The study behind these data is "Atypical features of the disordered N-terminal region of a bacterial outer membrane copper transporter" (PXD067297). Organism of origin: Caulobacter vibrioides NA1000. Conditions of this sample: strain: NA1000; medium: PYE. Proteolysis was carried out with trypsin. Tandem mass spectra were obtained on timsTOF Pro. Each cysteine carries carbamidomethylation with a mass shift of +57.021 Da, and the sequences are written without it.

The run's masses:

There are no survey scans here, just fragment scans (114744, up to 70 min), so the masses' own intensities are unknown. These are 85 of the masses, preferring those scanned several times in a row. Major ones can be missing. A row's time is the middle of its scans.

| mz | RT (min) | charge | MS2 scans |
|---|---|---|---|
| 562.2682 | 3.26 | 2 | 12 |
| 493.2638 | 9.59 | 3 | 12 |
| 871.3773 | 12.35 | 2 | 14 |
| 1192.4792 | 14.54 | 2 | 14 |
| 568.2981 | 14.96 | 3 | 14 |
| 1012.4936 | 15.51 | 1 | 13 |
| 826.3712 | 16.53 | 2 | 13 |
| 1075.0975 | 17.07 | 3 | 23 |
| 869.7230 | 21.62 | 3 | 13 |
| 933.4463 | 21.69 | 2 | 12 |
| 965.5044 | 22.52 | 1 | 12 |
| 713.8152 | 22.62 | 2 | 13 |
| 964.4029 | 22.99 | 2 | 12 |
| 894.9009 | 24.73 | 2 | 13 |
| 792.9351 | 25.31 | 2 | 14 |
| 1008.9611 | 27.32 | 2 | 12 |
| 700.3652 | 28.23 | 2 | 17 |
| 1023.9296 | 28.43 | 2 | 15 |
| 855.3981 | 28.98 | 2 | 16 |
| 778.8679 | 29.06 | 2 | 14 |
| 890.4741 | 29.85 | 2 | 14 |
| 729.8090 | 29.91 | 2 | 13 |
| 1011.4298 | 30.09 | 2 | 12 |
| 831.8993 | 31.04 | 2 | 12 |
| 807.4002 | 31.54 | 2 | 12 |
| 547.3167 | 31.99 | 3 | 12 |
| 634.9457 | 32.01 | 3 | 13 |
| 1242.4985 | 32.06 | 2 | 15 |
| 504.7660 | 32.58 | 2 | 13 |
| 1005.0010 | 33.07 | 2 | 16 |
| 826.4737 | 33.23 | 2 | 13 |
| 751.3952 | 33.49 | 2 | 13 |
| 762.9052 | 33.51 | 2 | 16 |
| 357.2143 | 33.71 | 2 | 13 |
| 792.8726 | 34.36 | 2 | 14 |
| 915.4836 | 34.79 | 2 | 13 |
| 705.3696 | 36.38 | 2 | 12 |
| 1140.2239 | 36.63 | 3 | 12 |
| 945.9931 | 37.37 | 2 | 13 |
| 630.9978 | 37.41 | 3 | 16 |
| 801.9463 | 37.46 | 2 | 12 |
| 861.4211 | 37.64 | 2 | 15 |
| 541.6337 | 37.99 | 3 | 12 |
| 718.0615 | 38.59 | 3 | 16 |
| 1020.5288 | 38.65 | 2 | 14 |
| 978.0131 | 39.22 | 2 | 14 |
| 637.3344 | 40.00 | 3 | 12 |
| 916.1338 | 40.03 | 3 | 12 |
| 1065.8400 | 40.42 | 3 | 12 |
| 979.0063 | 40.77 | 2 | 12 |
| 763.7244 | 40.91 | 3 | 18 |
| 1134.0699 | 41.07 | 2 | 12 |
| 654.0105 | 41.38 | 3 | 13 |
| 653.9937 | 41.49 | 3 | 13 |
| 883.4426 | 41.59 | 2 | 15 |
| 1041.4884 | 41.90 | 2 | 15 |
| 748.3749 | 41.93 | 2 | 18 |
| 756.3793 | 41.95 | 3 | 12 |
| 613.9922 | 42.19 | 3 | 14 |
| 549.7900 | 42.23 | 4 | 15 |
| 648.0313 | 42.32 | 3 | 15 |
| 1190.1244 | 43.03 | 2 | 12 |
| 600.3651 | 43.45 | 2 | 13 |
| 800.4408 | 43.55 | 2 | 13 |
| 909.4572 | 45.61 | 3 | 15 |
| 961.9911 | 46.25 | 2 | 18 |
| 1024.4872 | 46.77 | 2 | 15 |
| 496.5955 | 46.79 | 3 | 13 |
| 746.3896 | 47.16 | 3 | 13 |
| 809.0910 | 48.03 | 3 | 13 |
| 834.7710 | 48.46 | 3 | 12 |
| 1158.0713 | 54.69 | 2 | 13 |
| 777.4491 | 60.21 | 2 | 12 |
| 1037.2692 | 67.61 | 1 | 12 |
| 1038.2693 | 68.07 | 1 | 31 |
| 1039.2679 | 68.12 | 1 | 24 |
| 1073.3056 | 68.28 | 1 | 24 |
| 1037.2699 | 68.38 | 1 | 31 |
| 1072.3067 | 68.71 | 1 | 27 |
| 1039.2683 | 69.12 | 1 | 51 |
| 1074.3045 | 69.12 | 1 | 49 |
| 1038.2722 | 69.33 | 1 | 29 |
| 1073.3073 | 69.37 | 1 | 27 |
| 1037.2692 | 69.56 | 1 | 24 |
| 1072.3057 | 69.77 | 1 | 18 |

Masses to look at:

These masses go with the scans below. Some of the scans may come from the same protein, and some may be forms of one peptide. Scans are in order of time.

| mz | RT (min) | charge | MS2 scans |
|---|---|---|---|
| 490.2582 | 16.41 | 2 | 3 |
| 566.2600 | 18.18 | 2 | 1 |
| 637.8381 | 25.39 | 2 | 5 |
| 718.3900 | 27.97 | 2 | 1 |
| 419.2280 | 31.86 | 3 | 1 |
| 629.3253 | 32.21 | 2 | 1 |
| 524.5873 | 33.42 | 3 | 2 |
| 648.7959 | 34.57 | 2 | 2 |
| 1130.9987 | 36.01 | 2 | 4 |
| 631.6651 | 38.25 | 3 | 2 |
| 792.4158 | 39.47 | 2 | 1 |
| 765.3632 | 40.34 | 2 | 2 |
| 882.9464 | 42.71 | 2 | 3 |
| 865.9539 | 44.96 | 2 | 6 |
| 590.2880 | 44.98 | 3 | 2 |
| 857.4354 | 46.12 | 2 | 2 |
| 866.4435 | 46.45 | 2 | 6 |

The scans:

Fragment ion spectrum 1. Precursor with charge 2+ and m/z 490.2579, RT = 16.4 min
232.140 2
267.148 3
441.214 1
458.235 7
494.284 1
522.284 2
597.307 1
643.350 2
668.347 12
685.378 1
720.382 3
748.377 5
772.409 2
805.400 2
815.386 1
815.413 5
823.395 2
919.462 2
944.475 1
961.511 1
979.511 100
Annotation: y(2) = 232.140, y(4) = 458.235, y(6) = 685.378, b(4) = 522.284, b(6) = 748.377, b(7) = 805.400, y(4)-NH3 = 441.214, y(5)-NH3 = 597.307, y(6)-NH3 = 668.347, y(7)-NH3 = 815.413, a(2) = 267.148, a(4) = 494.284, a(6) = 720.382, prec = 979.511
Best hit: FFARPEGR
Match probability: 99%

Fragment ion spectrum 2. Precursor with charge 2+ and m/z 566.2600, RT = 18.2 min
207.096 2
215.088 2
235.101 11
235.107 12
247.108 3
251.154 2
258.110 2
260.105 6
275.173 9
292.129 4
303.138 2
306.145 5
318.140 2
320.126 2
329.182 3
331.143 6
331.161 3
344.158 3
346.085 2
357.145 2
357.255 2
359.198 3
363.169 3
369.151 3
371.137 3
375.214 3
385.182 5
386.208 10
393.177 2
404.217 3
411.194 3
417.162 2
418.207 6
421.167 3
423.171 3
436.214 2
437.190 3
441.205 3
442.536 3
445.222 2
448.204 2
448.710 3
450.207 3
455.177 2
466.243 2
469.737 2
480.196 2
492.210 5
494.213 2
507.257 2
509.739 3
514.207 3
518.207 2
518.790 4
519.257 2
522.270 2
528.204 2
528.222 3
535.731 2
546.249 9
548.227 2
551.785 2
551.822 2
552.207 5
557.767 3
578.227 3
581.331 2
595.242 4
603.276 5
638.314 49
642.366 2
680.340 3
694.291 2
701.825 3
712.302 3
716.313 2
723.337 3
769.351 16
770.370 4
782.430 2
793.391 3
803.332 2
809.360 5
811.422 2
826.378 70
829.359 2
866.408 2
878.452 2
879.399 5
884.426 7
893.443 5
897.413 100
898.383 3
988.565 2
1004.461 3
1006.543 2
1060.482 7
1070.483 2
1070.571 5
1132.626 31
Annotation: y(2) = 275.173, y(3) = 404.217, y(5) = 638.314, y(6) = 769.351, y(6) 2+ = 385.182, y(7) = 826.378, y(8) = 897.413, y(9) = 1060.482, b(2) = 235.107, b(3) = 306.145, b(4) = 363.169, b(5) = 494.213, y(3)-H2O = 386.208, y(7)-NH3 = 809.360, y(8)-H2O = 879.399, internal EQ = 258.110, internal AGM = 260.105, internal YAG = 292.129, internal AGMA = 331.143, internal YAGM = 423.171, internal AYEQ = 492.210
Best hit: AYAGMAYEQK
Match probability: 99%

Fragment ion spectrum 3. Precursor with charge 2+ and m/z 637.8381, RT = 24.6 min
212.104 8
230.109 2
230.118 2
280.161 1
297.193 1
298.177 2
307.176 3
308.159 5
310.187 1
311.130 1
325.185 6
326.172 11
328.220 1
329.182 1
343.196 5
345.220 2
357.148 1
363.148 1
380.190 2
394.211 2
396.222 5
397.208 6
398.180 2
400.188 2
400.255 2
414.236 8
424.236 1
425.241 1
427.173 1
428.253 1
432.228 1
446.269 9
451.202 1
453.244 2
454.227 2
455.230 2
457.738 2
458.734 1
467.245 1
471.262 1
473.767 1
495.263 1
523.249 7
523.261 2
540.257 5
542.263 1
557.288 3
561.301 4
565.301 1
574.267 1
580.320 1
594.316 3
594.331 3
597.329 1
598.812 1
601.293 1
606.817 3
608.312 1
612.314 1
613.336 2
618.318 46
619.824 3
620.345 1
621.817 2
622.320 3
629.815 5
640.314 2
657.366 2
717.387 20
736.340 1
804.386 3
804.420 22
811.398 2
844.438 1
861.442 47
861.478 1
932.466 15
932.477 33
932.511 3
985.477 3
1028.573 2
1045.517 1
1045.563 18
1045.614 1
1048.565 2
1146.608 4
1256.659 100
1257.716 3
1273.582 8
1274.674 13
Annotation: y(3) = 345.220, y(4) = 446.269, y(5) = 561.301, y(6) = 618.318, y(7) = 717.387, y(8) = 804.420, y(9) = 861.442, y(10) = 932.477, y(11) = 1045.563, y(12) = 1146.608, b(2) = 230.118, b(3) = 343.196, b(4) = 414.236, b(5) = 471.262, b(7) = 657.366, y(6)-NH3 = 601.293, y(10)-H2O 2+ = 457.738, y(12)-NH3 2+ = 565.301, b(2)-H2O = 212.104, b(3)-H2O = 325.185, b(3)-NH3 = 326.172, b(4)-H2O = 396.222, b(4)-NH3 = 397.208, b(5)-H2O = 453.244, b(5)-NH3 = 454.227, b(9)-H2O = 811.398, prec = 1274.674, internal LAGS = 329.182
Best hit: QTLAGSVGDTVAR
Match probability: 99%

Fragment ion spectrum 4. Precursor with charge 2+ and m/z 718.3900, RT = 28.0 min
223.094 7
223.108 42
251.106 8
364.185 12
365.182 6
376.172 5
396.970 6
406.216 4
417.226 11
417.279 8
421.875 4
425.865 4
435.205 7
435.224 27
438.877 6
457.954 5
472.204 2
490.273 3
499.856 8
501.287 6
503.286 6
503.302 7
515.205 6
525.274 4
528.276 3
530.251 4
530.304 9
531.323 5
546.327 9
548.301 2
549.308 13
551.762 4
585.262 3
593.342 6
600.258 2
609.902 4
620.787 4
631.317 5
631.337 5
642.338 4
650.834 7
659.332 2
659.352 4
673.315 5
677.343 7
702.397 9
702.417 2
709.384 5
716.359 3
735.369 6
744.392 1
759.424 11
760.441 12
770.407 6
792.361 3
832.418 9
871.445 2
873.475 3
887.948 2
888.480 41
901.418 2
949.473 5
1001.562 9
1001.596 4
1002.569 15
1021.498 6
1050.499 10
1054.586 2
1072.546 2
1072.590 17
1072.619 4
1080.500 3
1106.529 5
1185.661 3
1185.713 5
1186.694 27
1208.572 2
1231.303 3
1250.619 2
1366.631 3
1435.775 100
Annotation: y(4) = 417.279, y(5) = 546.327, y(7) = 702.417, y(8) = 759.424, y(9) = 888.480, y(10) = 1001.562, y(10) 2+ = 501.287, y(11) = 1072.590, y(12) = 1185.661, y(12) 2+ = 593.342, b(2) = 251.106, b(3) = 364.185, b(4) = 435.224, b(5) = 548.301, b(6) = 677.343, y(9)-NH3 = 871.445, y(11)-H2O = 1054.586, b(5)-H2O = 530.304, b(6)-H2O = 659.332, b(7)-H2O = 716.359, b(11)-H2O = 1072.546, a(2) = 223.108, prec-H2O 2+ = 709.384, prec = 1435.775
Best hit: SYLALEGGVEAAKK
Match probability: 99%

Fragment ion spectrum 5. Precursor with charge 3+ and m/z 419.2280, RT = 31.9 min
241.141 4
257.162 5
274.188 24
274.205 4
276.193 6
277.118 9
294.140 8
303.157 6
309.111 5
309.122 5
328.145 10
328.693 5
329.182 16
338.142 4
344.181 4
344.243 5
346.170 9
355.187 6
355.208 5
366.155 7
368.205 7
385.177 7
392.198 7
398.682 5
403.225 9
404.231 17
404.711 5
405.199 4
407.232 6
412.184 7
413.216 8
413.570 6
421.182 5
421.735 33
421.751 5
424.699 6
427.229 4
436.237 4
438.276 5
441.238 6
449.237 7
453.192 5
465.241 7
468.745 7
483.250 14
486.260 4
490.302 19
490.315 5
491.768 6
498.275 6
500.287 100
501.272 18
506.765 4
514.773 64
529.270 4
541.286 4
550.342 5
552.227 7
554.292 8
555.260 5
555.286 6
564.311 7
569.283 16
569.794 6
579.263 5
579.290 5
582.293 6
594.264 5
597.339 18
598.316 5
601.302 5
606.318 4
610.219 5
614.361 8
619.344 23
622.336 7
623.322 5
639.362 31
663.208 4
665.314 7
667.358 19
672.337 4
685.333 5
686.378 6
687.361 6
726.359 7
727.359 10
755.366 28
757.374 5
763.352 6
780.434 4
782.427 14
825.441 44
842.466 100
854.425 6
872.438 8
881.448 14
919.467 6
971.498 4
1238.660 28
Annotation: y(2) = 274.188, y(3) = 403.225, y(4) = 500.287, y(5) 2+ = 328.693, y(6) = 842.466, y(6) 2+ = 421.735, y(7) 2+ = 514.773, y(8) 2+ = 564.311, b(6) 2+ = 427.229, b(8) 2+ = 541.286, y(2)-NH3 = 257.162, y(4)-NH3 = 483.250, y(5)-NH3 = 639.362, y(6)-NH3 = 825.441, b(4)-H2O = 582.293, prec-H2O 3+ = 413.216, internal WWR = 529.270, internal WRPE = 569.283
Best hit: QVWWRPEVR
Match probability: 99%

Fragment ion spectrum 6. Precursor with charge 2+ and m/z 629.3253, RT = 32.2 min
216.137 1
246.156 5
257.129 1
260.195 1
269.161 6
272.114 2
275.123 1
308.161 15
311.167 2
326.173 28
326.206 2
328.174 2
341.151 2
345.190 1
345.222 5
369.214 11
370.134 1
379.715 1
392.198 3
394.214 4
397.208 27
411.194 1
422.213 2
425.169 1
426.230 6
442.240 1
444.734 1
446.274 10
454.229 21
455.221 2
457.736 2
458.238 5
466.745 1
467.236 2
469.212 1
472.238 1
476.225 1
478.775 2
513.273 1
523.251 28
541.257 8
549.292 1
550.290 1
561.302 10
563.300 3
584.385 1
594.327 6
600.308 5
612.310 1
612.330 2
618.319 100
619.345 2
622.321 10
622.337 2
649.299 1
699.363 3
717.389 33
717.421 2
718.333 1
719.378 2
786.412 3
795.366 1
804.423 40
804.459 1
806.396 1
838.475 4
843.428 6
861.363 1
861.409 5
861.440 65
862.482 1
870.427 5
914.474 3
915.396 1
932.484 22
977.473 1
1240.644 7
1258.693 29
Compared with scan 3, this peptide measures about 17.03 Da lighter. Shared peaks include scan 3's y(3), y(4), y(5), y(6), y(7), y(8), y(9) and y(10). Shifted by that mass: scan 3's b(3) to 326.173, b(4) to 397.208, b(5) to 454.229.
Annotation: y(2) = 246.156, y(3) = 345.222, y(4) = 446.274, y(5) = 561.302, y(6) = 618.319, y(7) = 717.389, y(8) = 804.423, y(9) = 861.440, y(10) = 932.484, y(10) 2+ = 466.745, b(3) = 326.173, b(4) = 397.208, b(5) = 454.229, b(6) = 541.257, y(6)-H2O = 600.308, y(8)-H2O = 786.412, y(9)-H2O = 843.428, y(9)-H2O 2+ = 422.213, y(10)-H2O = 914.474, y(10)-H2O 2+ = 457.736, y(10)-NH3 2+ = 458.238, b(3)-H2O = 308.161, b(6)-H2O = 523.251, b(7)-H2O = 622.321, b(9)-NH3 = 795.366, a(4) = 369.214
Best hit: (pyro)-QTLAGSVGDTVAR
Match probability: 99%

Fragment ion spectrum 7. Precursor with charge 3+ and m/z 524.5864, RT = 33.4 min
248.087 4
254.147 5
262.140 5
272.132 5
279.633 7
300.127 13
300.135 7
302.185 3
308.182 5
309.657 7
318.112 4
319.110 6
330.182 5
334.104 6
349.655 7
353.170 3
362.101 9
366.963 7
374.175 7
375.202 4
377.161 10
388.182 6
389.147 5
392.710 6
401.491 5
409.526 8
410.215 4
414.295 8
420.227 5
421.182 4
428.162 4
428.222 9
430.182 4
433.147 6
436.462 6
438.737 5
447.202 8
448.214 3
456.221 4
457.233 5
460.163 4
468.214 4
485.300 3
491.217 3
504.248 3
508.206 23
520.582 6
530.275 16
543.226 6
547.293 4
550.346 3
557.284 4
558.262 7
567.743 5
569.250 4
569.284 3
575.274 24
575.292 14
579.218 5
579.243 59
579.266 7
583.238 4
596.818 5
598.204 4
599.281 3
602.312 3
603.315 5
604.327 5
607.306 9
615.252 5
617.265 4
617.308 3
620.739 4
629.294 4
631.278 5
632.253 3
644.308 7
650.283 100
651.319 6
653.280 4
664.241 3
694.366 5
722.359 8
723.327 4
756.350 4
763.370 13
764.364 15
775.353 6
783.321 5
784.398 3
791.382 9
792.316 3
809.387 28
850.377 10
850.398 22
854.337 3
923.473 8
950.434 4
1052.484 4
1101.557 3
Annotation: y(2) = 262.140, y(3) = 377.161, y(4) = 508.206, y(5) = 579.243, y(6) = 650.283, y(7) = 763.370, y(8) = 850.398, b(5) = 504.248, b(6) = 575.292, b(7) = 722.359, b(8) = 809.387, b(6)-H2O = 557.284, b(6)-NH3 = 558.262, b(6)-NH3 2+ = 279.633, b(7)-NH3 2+ = 353.170, b(8)-H2O = 791.382, a(7) = 694.366, internal AMD = 318.112, internal MDD = 362.101, internal AAMD = 389.147
Best hit: FKGGNAFSLAAMDDK
Match probability: 99%

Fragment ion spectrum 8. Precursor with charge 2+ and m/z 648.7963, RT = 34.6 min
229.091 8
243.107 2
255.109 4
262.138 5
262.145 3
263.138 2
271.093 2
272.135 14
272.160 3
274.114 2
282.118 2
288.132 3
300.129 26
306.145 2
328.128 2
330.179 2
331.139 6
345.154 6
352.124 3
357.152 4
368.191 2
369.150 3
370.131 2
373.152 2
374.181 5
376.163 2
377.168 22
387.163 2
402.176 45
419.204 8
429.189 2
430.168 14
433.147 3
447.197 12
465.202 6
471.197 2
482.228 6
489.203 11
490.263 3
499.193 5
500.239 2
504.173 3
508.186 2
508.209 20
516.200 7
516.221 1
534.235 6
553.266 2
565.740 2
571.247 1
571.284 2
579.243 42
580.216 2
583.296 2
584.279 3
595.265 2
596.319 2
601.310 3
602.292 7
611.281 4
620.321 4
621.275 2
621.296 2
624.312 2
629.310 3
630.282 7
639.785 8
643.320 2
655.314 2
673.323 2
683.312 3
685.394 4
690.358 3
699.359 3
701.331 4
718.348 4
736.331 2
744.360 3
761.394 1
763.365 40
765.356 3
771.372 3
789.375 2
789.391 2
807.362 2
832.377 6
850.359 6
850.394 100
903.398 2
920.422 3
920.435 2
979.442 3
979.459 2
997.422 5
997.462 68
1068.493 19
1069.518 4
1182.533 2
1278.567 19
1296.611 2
Relative to scan 7, the neutral mass is about 275.16 Da lighter. Recurring here: that scan's y(2), y(3), y(4), y(5), y(7) and y(8). Shifted by that mass: that scan's b(5) to 229.091 (b(3) here), b(6) to 300.129 (b(4) here), b(7) to 447.197 (b(5) here), b(8) to 534.235 (b(6) here).
Annotation: y(2) = 262.138, y(3) = 377.168, y(4) = 508.209, y(5) = 579.243, y(7) = 763.365, y(8) = 850.394, y(9) = 997.462, y(10) = 1068.493, y(11) = 1182.533, b(3) = 229.091, b(4) = 300.129, b(5) = 447.197, b(6) = 534.235, b(8) = 718.348, b(9) = 789.391, b(10) = 920.435, y(8)-H2O = 832.377, y(9)-H2O = 979.459, y(12)-H2O 2+ = 611.281, b(4)-H2O = 282.118, b(5)-H2O = 429.189, b(5)-NH3 = 430.168, b(6)-H2O = 516.221, b(7)-H2O = 629.310, b(7)-NH3 = 630.282, b(8)-NH3 = 701.331, b(9)-H2O = 771.372, b(10)-NH3 = 903.398, a(4) = 272.135, a(5) = 419.204, a(8) = 690.358, a(9) = 761.394, prec-H2O 2+ = 639.785, internal GNA = 243.107, internal SLA = 272.160, internal AFS-H2O = 288.132, internal AFS = 306.145
Best hit: GGNAFSLAAMDDK
Match probability: 99%

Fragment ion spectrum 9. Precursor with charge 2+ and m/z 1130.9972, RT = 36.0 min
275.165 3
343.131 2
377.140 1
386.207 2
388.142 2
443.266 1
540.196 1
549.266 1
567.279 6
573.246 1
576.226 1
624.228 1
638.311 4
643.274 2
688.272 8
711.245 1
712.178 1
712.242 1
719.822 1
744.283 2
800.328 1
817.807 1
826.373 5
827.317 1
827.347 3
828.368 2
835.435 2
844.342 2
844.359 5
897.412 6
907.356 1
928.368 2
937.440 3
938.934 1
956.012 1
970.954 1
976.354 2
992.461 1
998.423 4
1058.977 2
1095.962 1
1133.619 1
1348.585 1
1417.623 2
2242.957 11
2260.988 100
Compared with scan 2, this peptide measures about 1129.47 Da heavier. Recurring here: scan 2's y(5), y(7) and y(8).
Annotation: y(4) = 567.279, y(5) = 638.311, y(7) = 826.373, y(8) = 897.412, y(13) = 1417.623, y(17) 2+ = 937.440, b(4) = 388.142, b(6) = 688.272, b(8) = 844.359, y(3)-H2O = 386.207, y(4)-H2O = 549.266, b(8)-NH3 = 827.317, b(9)-NH3 = 928.368, b(10)-H2O = 998.423, prec = 2260.988
Best hit: NSADWNGVTANAYAGMAYEQK
Match probability: 90%

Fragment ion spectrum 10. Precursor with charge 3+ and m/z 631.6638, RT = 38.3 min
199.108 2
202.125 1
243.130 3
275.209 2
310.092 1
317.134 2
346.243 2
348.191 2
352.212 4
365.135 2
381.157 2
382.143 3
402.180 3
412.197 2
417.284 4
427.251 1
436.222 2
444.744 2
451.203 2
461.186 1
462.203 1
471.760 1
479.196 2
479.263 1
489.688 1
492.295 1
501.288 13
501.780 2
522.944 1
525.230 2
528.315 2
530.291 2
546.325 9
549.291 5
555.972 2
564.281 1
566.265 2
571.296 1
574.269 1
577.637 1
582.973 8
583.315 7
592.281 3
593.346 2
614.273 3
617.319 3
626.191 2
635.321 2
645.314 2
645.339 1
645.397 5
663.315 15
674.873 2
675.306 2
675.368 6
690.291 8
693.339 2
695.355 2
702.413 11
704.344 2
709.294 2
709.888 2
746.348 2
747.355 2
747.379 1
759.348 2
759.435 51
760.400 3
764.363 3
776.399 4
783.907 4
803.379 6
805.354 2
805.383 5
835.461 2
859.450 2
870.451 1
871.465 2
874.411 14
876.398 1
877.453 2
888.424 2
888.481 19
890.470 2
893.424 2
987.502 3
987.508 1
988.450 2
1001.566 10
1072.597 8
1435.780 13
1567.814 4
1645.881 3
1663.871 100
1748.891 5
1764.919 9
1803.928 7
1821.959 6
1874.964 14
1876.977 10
Relative to scan 4, this peptide measures about 457.20 Da heavier. Recurring here: that scan's y(5), y(7), y(8), y(9), y(10), y(10) 2+, y(11) and y(12) 2+.
Annotation: y(2) = 275.209, y(3) = 346.243, y(4) = 417.284, y(5) = 546.325, y(6) = 645.397, y(7) = 702.413, y(8) = 759.435, y(9) = 888.481, y(9) 2+ = 444.744, y(10) = 1001.566, y(10) 2+ = 501.288, y(11) = 1072.597, y(12) 2+ = 593.346, y(13) 2+ = 674.873, y(14) = 1435.780, y(15) 2+ = 783.907, y(16) = 1663.871, y(17) = 1764.919, y(18) = 1821.959, y(5)-H2O = 528.315, y(9)-NH3 = 871.465, y(14)-NH3 2+ = 709.888, y(16)-H2O = 1645.881, y(18)-H2O = 1803.928, b(7)-H2O = 690.291, b(8)-H2O = 803.379, b(9)-H2O = 874.411, b(10)-H2O = 987.502, internal TP = 199.108, internal YLA = 348.191, internal MSY = 382.143, internal PMSY = 479.196, internal PMSYL = 592.281, internal PMSYLA = 663.315
Best hit: AGTPMSYLALEGGVEAAKK
Match probability: 99%

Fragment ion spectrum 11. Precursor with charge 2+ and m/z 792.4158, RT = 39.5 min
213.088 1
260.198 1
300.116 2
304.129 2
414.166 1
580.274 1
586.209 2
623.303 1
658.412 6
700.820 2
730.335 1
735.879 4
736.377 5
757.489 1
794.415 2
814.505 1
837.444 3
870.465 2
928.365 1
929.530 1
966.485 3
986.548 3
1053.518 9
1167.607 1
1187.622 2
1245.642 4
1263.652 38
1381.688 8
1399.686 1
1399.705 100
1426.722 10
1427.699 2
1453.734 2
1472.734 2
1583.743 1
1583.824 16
Annotation: y(2) = 260.198, y(6) = 658.412, y(7) = 757.489, y(8) = 814.505, y(9) = 929.530, y(10) = 986.548, y(12) = 1187.622, y(14) = 1399.705, y(15) 2+ = 735.879, y(14)-H2O = 1381.688, y(15)-NH3 = 1453.734, b(6)-H2O = 580.274, prec = 1583.824, internal PD = 213.088, internal PDS = 300.116, internal PDSNGD = 586.209, y(15) 2+ iso1 = 736.377
Best hit: IAPDSNGDGVADLVLK
Match probability: 99%

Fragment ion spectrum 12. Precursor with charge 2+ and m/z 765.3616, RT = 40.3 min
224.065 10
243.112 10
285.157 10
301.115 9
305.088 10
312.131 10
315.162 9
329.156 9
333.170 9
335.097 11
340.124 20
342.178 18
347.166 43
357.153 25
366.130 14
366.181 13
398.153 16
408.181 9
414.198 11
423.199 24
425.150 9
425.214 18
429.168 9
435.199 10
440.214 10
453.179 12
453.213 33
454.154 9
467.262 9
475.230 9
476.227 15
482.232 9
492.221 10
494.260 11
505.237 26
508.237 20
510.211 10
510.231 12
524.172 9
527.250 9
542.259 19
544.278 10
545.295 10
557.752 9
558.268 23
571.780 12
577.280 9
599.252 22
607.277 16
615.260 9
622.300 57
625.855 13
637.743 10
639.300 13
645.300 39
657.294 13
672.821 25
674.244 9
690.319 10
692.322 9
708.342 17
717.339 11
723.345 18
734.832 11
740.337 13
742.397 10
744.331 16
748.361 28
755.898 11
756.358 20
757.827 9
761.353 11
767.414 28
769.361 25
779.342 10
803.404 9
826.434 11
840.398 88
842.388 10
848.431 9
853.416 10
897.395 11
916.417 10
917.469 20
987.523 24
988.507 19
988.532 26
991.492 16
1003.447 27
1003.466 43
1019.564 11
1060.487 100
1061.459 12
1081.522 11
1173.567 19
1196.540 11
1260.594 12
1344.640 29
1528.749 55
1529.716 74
Annotation: y(3) = 347.166, y(4) = 475.230, y(5) = 622.300, y(6) = 769.361, y(7) = 840.398, y(8) = 1003.466, y(9) = 1060.487, y(10) = 1173.567, y(13) = 1344.640, y(13) 2+ = 672.821, y(14) 2+ = 708.342, b(3) = 243.112, b(5) = 357.153, b(7) = 527.250, b(8) = 690.319, b(9) = 761.353, y(3)-H2O = 329.156, y(11)-NH3 2+ = 607.277, b(5)-NH3 = 340.124, b(6)-NH3 = 453.213, b(7)-NH3 = 510.231, b(9)-NH3 = 744.331, prec-H2O 2+ = 756.358, prec = 1529.716, internal GGGL = 285.157, internal QGD = 301.115, internal AFF = 366.181
Best hit: NAGGGLGYAFFQGDR
Match probability: 99%

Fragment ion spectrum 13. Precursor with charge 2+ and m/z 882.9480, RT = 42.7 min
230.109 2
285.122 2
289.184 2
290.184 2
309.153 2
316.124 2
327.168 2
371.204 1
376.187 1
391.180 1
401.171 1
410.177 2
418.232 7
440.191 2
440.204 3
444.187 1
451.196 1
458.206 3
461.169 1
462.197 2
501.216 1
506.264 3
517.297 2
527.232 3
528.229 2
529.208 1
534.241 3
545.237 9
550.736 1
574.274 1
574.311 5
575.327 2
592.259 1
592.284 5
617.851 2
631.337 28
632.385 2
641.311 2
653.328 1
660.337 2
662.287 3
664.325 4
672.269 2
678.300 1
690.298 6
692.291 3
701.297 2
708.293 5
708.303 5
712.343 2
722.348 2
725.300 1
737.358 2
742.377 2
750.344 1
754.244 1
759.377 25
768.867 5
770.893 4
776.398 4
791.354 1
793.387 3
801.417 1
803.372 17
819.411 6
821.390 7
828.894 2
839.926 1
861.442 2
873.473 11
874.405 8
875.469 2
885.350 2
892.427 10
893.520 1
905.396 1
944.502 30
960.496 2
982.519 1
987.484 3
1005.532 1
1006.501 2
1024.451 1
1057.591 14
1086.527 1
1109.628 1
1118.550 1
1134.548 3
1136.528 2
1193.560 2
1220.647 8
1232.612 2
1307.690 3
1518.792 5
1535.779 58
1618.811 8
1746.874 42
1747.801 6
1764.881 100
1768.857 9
Against scan 10, this peptide measures about 128.09 Da lighter. Moved by the same mass: scan 10's y(5) to 418.232 (y(4) here), y(6) to 517.297 (y(5) here), y(7) to 574.311 (y(6) here), y(8) to 631.337 (y(7) here), y(10) to 873.473 (y(9) here).
Annotation: y(3) = 289.184, y(4) = 418.232, y(5) = 517.297, y(6) = 574.311, y(7) = 631.337, y(9) = 873.473, y(10) = 944.502, y(11) = 1057.591, y(12) = 1220.647, y(13) = 1307.690, y(15) = 1535.779, b(4) = 327.168, b(5) = 458.206, b(6) = 545.237, b(7) = 708.303, b(8) = 821.390, b(9) = 892.427, b(11) = 1134.548, y(8)-H2O = 742.377, y(15)-H2O 2+ = 759.377, y(16)-H2O = 1618.811, b(4)-H2O = 309.153, b(5)-H2O = 440.191, b(6)-H2O = 527.232, b(7)-H2O = 690.298, b(8)-H2O = 803.372, b(9)-H2O = 874.405, b(10)-H2O = 987.484, a(8) = 793.387, prec = 1764.881, internal PMSYL = 592.284
Best hit: AGTPMSYLALEGGVEAAK
Match probability: 99%

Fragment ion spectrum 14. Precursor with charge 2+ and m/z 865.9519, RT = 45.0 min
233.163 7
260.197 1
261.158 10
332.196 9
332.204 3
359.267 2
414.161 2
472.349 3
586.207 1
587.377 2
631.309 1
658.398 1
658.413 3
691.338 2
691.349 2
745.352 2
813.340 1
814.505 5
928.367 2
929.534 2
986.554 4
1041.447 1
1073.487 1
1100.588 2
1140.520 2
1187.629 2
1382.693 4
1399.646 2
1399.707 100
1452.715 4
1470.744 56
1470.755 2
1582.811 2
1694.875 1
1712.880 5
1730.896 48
Relative to scan 11, the neutral mass is about 147.07 Da heavier. Shared peaks include that scan's y(2), y(6), y(8), y(9), y(10), y(12) and y(14).
Annotation: y(2) = 260.197, y(3) = 359.267, y(4) = 472.349, y(5) = 587.377, y(6) = 658.413, y(8) = 814.505, y(9) = 929.534, y(10) = 986.554, y(11) = 1100.588, y(12) = 1187.629, y(14) = 1399.707, y(15) = 1470.744, b(2) = 261.158, b(3) = 332.196, b(6) = 631.309, b(7) = 745.352, b(11) = 1073.487, y(14)-NH3 = 1382.693, y(14)-H2O 2+ = 691.349, a(2) = 233.163, prec = 1730.896, internal PDSN = 414.161, internal PDSNGD = 586.207
Best hit: FIAPDSNGDGVADLVLK
Match probability: 99%

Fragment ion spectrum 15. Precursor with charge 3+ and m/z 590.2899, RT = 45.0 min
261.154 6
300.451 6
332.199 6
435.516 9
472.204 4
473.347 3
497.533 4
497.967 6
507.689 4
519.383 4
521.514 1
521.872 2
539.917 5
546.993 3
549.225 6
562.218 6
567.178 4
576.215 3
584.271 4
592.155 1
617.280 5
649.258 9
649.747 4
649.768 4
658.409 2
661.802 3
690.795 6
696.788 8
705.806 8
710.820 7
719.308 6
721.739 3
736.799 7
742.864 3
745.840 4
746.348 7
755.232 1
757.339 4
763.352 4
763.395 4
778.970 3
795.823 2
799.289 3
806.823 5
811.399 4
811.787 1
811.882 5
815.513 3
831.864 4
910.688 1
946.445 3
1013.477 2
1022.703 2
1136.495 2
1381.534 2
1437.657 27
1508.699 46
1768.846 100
Annotation: y(6) = 658.409, y(14) = 1437.657, y(15) = 1508.699, y(16) 2+ = 811.399, b(3) = 332.199, y(13)-H2O 2+ = 661.802, y(14)-NH3 2+ = 710.820, y(15)-H2O 2+ = 745.840, y(15)-NH3 2+ = 746.348, prec = 1768.846
Best hit: FIAPDSNGDGVADLVLK and a potassium ion in place of a proton (+37.956 Da), position not fixed by the fragments
Match probability: 40%

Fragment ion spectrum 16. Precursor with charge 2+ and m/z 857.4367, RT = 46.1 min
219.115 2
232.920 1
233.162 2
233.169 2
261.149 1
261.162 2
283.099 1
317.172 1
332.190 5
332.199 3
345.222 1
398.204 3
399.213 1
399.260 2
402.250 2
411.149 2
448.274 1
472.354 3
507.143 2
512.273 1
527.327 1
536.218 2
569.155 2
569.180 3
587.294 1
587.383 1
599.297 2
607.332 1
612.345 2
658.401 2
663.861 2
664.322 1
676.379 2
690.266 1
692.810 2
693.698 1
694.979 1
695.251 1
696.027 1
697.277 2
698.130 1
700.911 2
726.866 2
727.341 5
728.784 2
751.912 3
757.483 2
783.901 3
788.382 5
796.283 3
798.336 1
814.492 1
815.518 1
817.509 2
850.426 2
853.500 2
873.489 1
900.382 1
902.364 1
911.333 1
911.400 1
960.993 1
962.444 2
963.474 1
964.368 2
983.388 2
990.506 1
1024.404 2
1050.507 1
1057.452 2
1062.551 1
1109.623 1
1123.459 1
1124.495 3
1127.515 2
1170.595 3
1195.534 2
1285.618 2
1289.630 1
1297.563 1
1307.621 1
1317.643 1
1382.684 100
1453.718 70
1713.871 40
Annotation: y(4) = 472.354, y(5) = 587.383, y(6) = 658.401, y(7) = 757.483, y(8) = 814.492, y(12) = 1170.595, y(13) = 1285.618, y(14) = 1382.684, y(15) = 1453.718, y(16) 2+ = 783.901, b(2) = 261.162, b(3) = 332.199, b(9) = 900.382, b(12) = 1127.515, a(2) = 233.162, prec = 1713.871
Best hit: FIAPDSN(-nh3)GDGVADLVLK
Match probability: 50%

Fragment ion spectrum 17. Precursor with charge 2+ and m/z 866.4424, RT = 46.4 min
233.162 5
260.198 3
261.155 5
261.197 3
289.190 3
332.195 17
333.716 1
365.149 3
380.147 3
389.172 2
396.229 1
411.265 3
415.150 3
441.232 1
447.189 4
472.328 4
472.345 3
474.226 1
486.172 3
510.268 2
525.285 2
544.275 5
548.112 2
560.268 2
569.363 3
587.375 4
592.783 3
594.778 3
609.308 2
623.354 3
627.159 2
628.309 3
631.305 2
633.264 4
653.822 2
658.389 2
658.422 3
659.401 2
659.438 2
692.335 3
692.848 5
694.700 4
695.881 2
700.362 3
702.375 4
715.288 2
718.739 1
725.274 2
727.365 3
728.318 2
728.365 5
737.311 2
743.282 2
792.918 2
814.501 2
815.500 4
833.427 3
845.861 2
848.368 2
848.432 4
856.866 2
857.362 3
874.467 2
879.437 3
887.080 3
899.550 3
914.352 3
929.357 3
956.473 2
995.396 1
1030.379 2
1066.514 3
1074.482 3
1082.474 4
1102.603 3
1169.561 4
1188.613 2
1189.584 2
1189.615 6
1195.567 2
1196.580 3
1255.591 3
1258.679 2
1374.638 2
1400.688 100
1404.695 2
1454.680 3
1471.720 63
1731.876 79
Relative to scan 14, the neutral mass is about 0.98 Da heavier. The peaks in common include scan 14's b(2), b(3), b(6), y(2), y(4), y(5), y(6) and y(8). Shifted by that mass: that scan's b(11) to 1074.482, y(12) to 1188.613, y(14) to 1400.688, y(15) to 1471.720.
Annotation: y(2) = 260.198, y(4) = 472.345, y(5) = 587.375, y(6) = 658.422, y(8) = 814.501, y(12) = 1188.613, y(14) = 1400.688, y(15) = 1471.720, y(16) 2+ = 792.918, b(2) = 261.155, b(3) = 332.195, b(5) = 544.275, b(6) = 631.305, b(11) = 1074.482, y(5)-H2O = 569.363, y(14)-NH3 2+ = 692.335, y(15)-H2O 2+ = 727.365, b(7)-H2O = 728.318, b(15)-H2O = 1454.680, a(2) = 233.162, prec = 1731.876
Best hit: FIAPDSN(deam)GDGVADLVLK
Match probability: 95%

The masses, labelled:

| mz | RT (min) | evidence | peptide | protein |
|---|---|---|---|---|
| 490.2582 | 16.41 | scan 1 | FFARPEGR | Autotransporter protein (A0A0H3C5K7) |
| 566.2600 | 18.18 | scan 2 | AYAGMAYEQK | Autotransporter protein (A0A0H3C5K7) |
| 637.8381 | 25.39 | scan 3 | QTLAGSVGDTVAR | Autotransporter protein (A0A0H3C5K7) |
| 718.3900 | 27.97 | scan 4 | SYLALEGGVEAAKK | Autotransporter protein (A0A0H3C5K7) |
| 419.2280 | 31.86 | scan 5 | QVWWRPEVR | Autotransporter protein (A0A0H3C5K7) |
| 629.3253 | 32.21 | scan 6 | (pyro)-QTLAGSVGDTVAR | Autotransporter protein (A0A0H3C5K7) |
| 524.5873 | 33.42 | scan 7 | FKGGNAFSLAAMDDK | Autotransporter protein (A0A0H3C5K7) |
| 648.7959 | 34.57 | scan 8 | GGNAFSLAAMDDK | Autotransporter protein (A0A0H3C5K7) |
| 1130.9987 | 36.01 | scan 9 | NSADWNGVTANAYAGMAYEQK | Autotransporter protein (A0A0H3C5K7) |
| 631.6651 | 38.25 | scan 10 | AGTPMSYLALEGGVEAAKK | Autotransporter protein (A0A0H3C5K7) |
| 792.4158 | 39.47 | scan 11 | IAPDSNGDGVADLVLK | Autotransporter protein (A0A0H3C5K7) |
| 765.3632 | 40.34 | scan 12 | NAGGGLGYAFFQGDR | Autotransporter protein (A0A0H3C5K7) |
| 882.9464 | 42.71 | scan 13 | AGTPMSYLALEGGVEAAK | Autotransporter protein (A0A0H3C5K7) |
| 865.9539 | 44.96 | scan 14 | FIAPDSNGDGVADLVLK | Autotransporter protein (A0A0H3C5K7) |
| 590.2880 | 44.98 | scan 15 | FIAPDSNGDGVADLVLK plus a potassium ion in place of a proton (+37.956 Da), site not determined (only a guess) | Autotransporter protein (A0A0H3C5K7), if the peptide is right |
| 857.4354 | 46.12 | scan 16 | FIAPDSN(-nh3)GDGVADLVLK (only a guess) | Autotransporter protein (A0A0H3C5K7), if the peptide is right |
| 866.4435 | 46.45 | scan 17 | FIAPDSN(deam)GDGVADLVLK | Autotransporter protein (A0A0H3C5K7) |

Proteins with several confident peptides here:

- Scans 1, 2, 3, 4, 5, 6, 7, 8, 9, 10, 11, 12, 13, 14 and 17: 13 peptides of Autotransporter protein (CCNA_00290, A0A0H3C5K7). These scans cover residues 890-904, 906-943, 947-954, 1001-1009, 1014-1041 and 1053-1071 of its 1085 residues. Scans 15 and 16 may belong here too.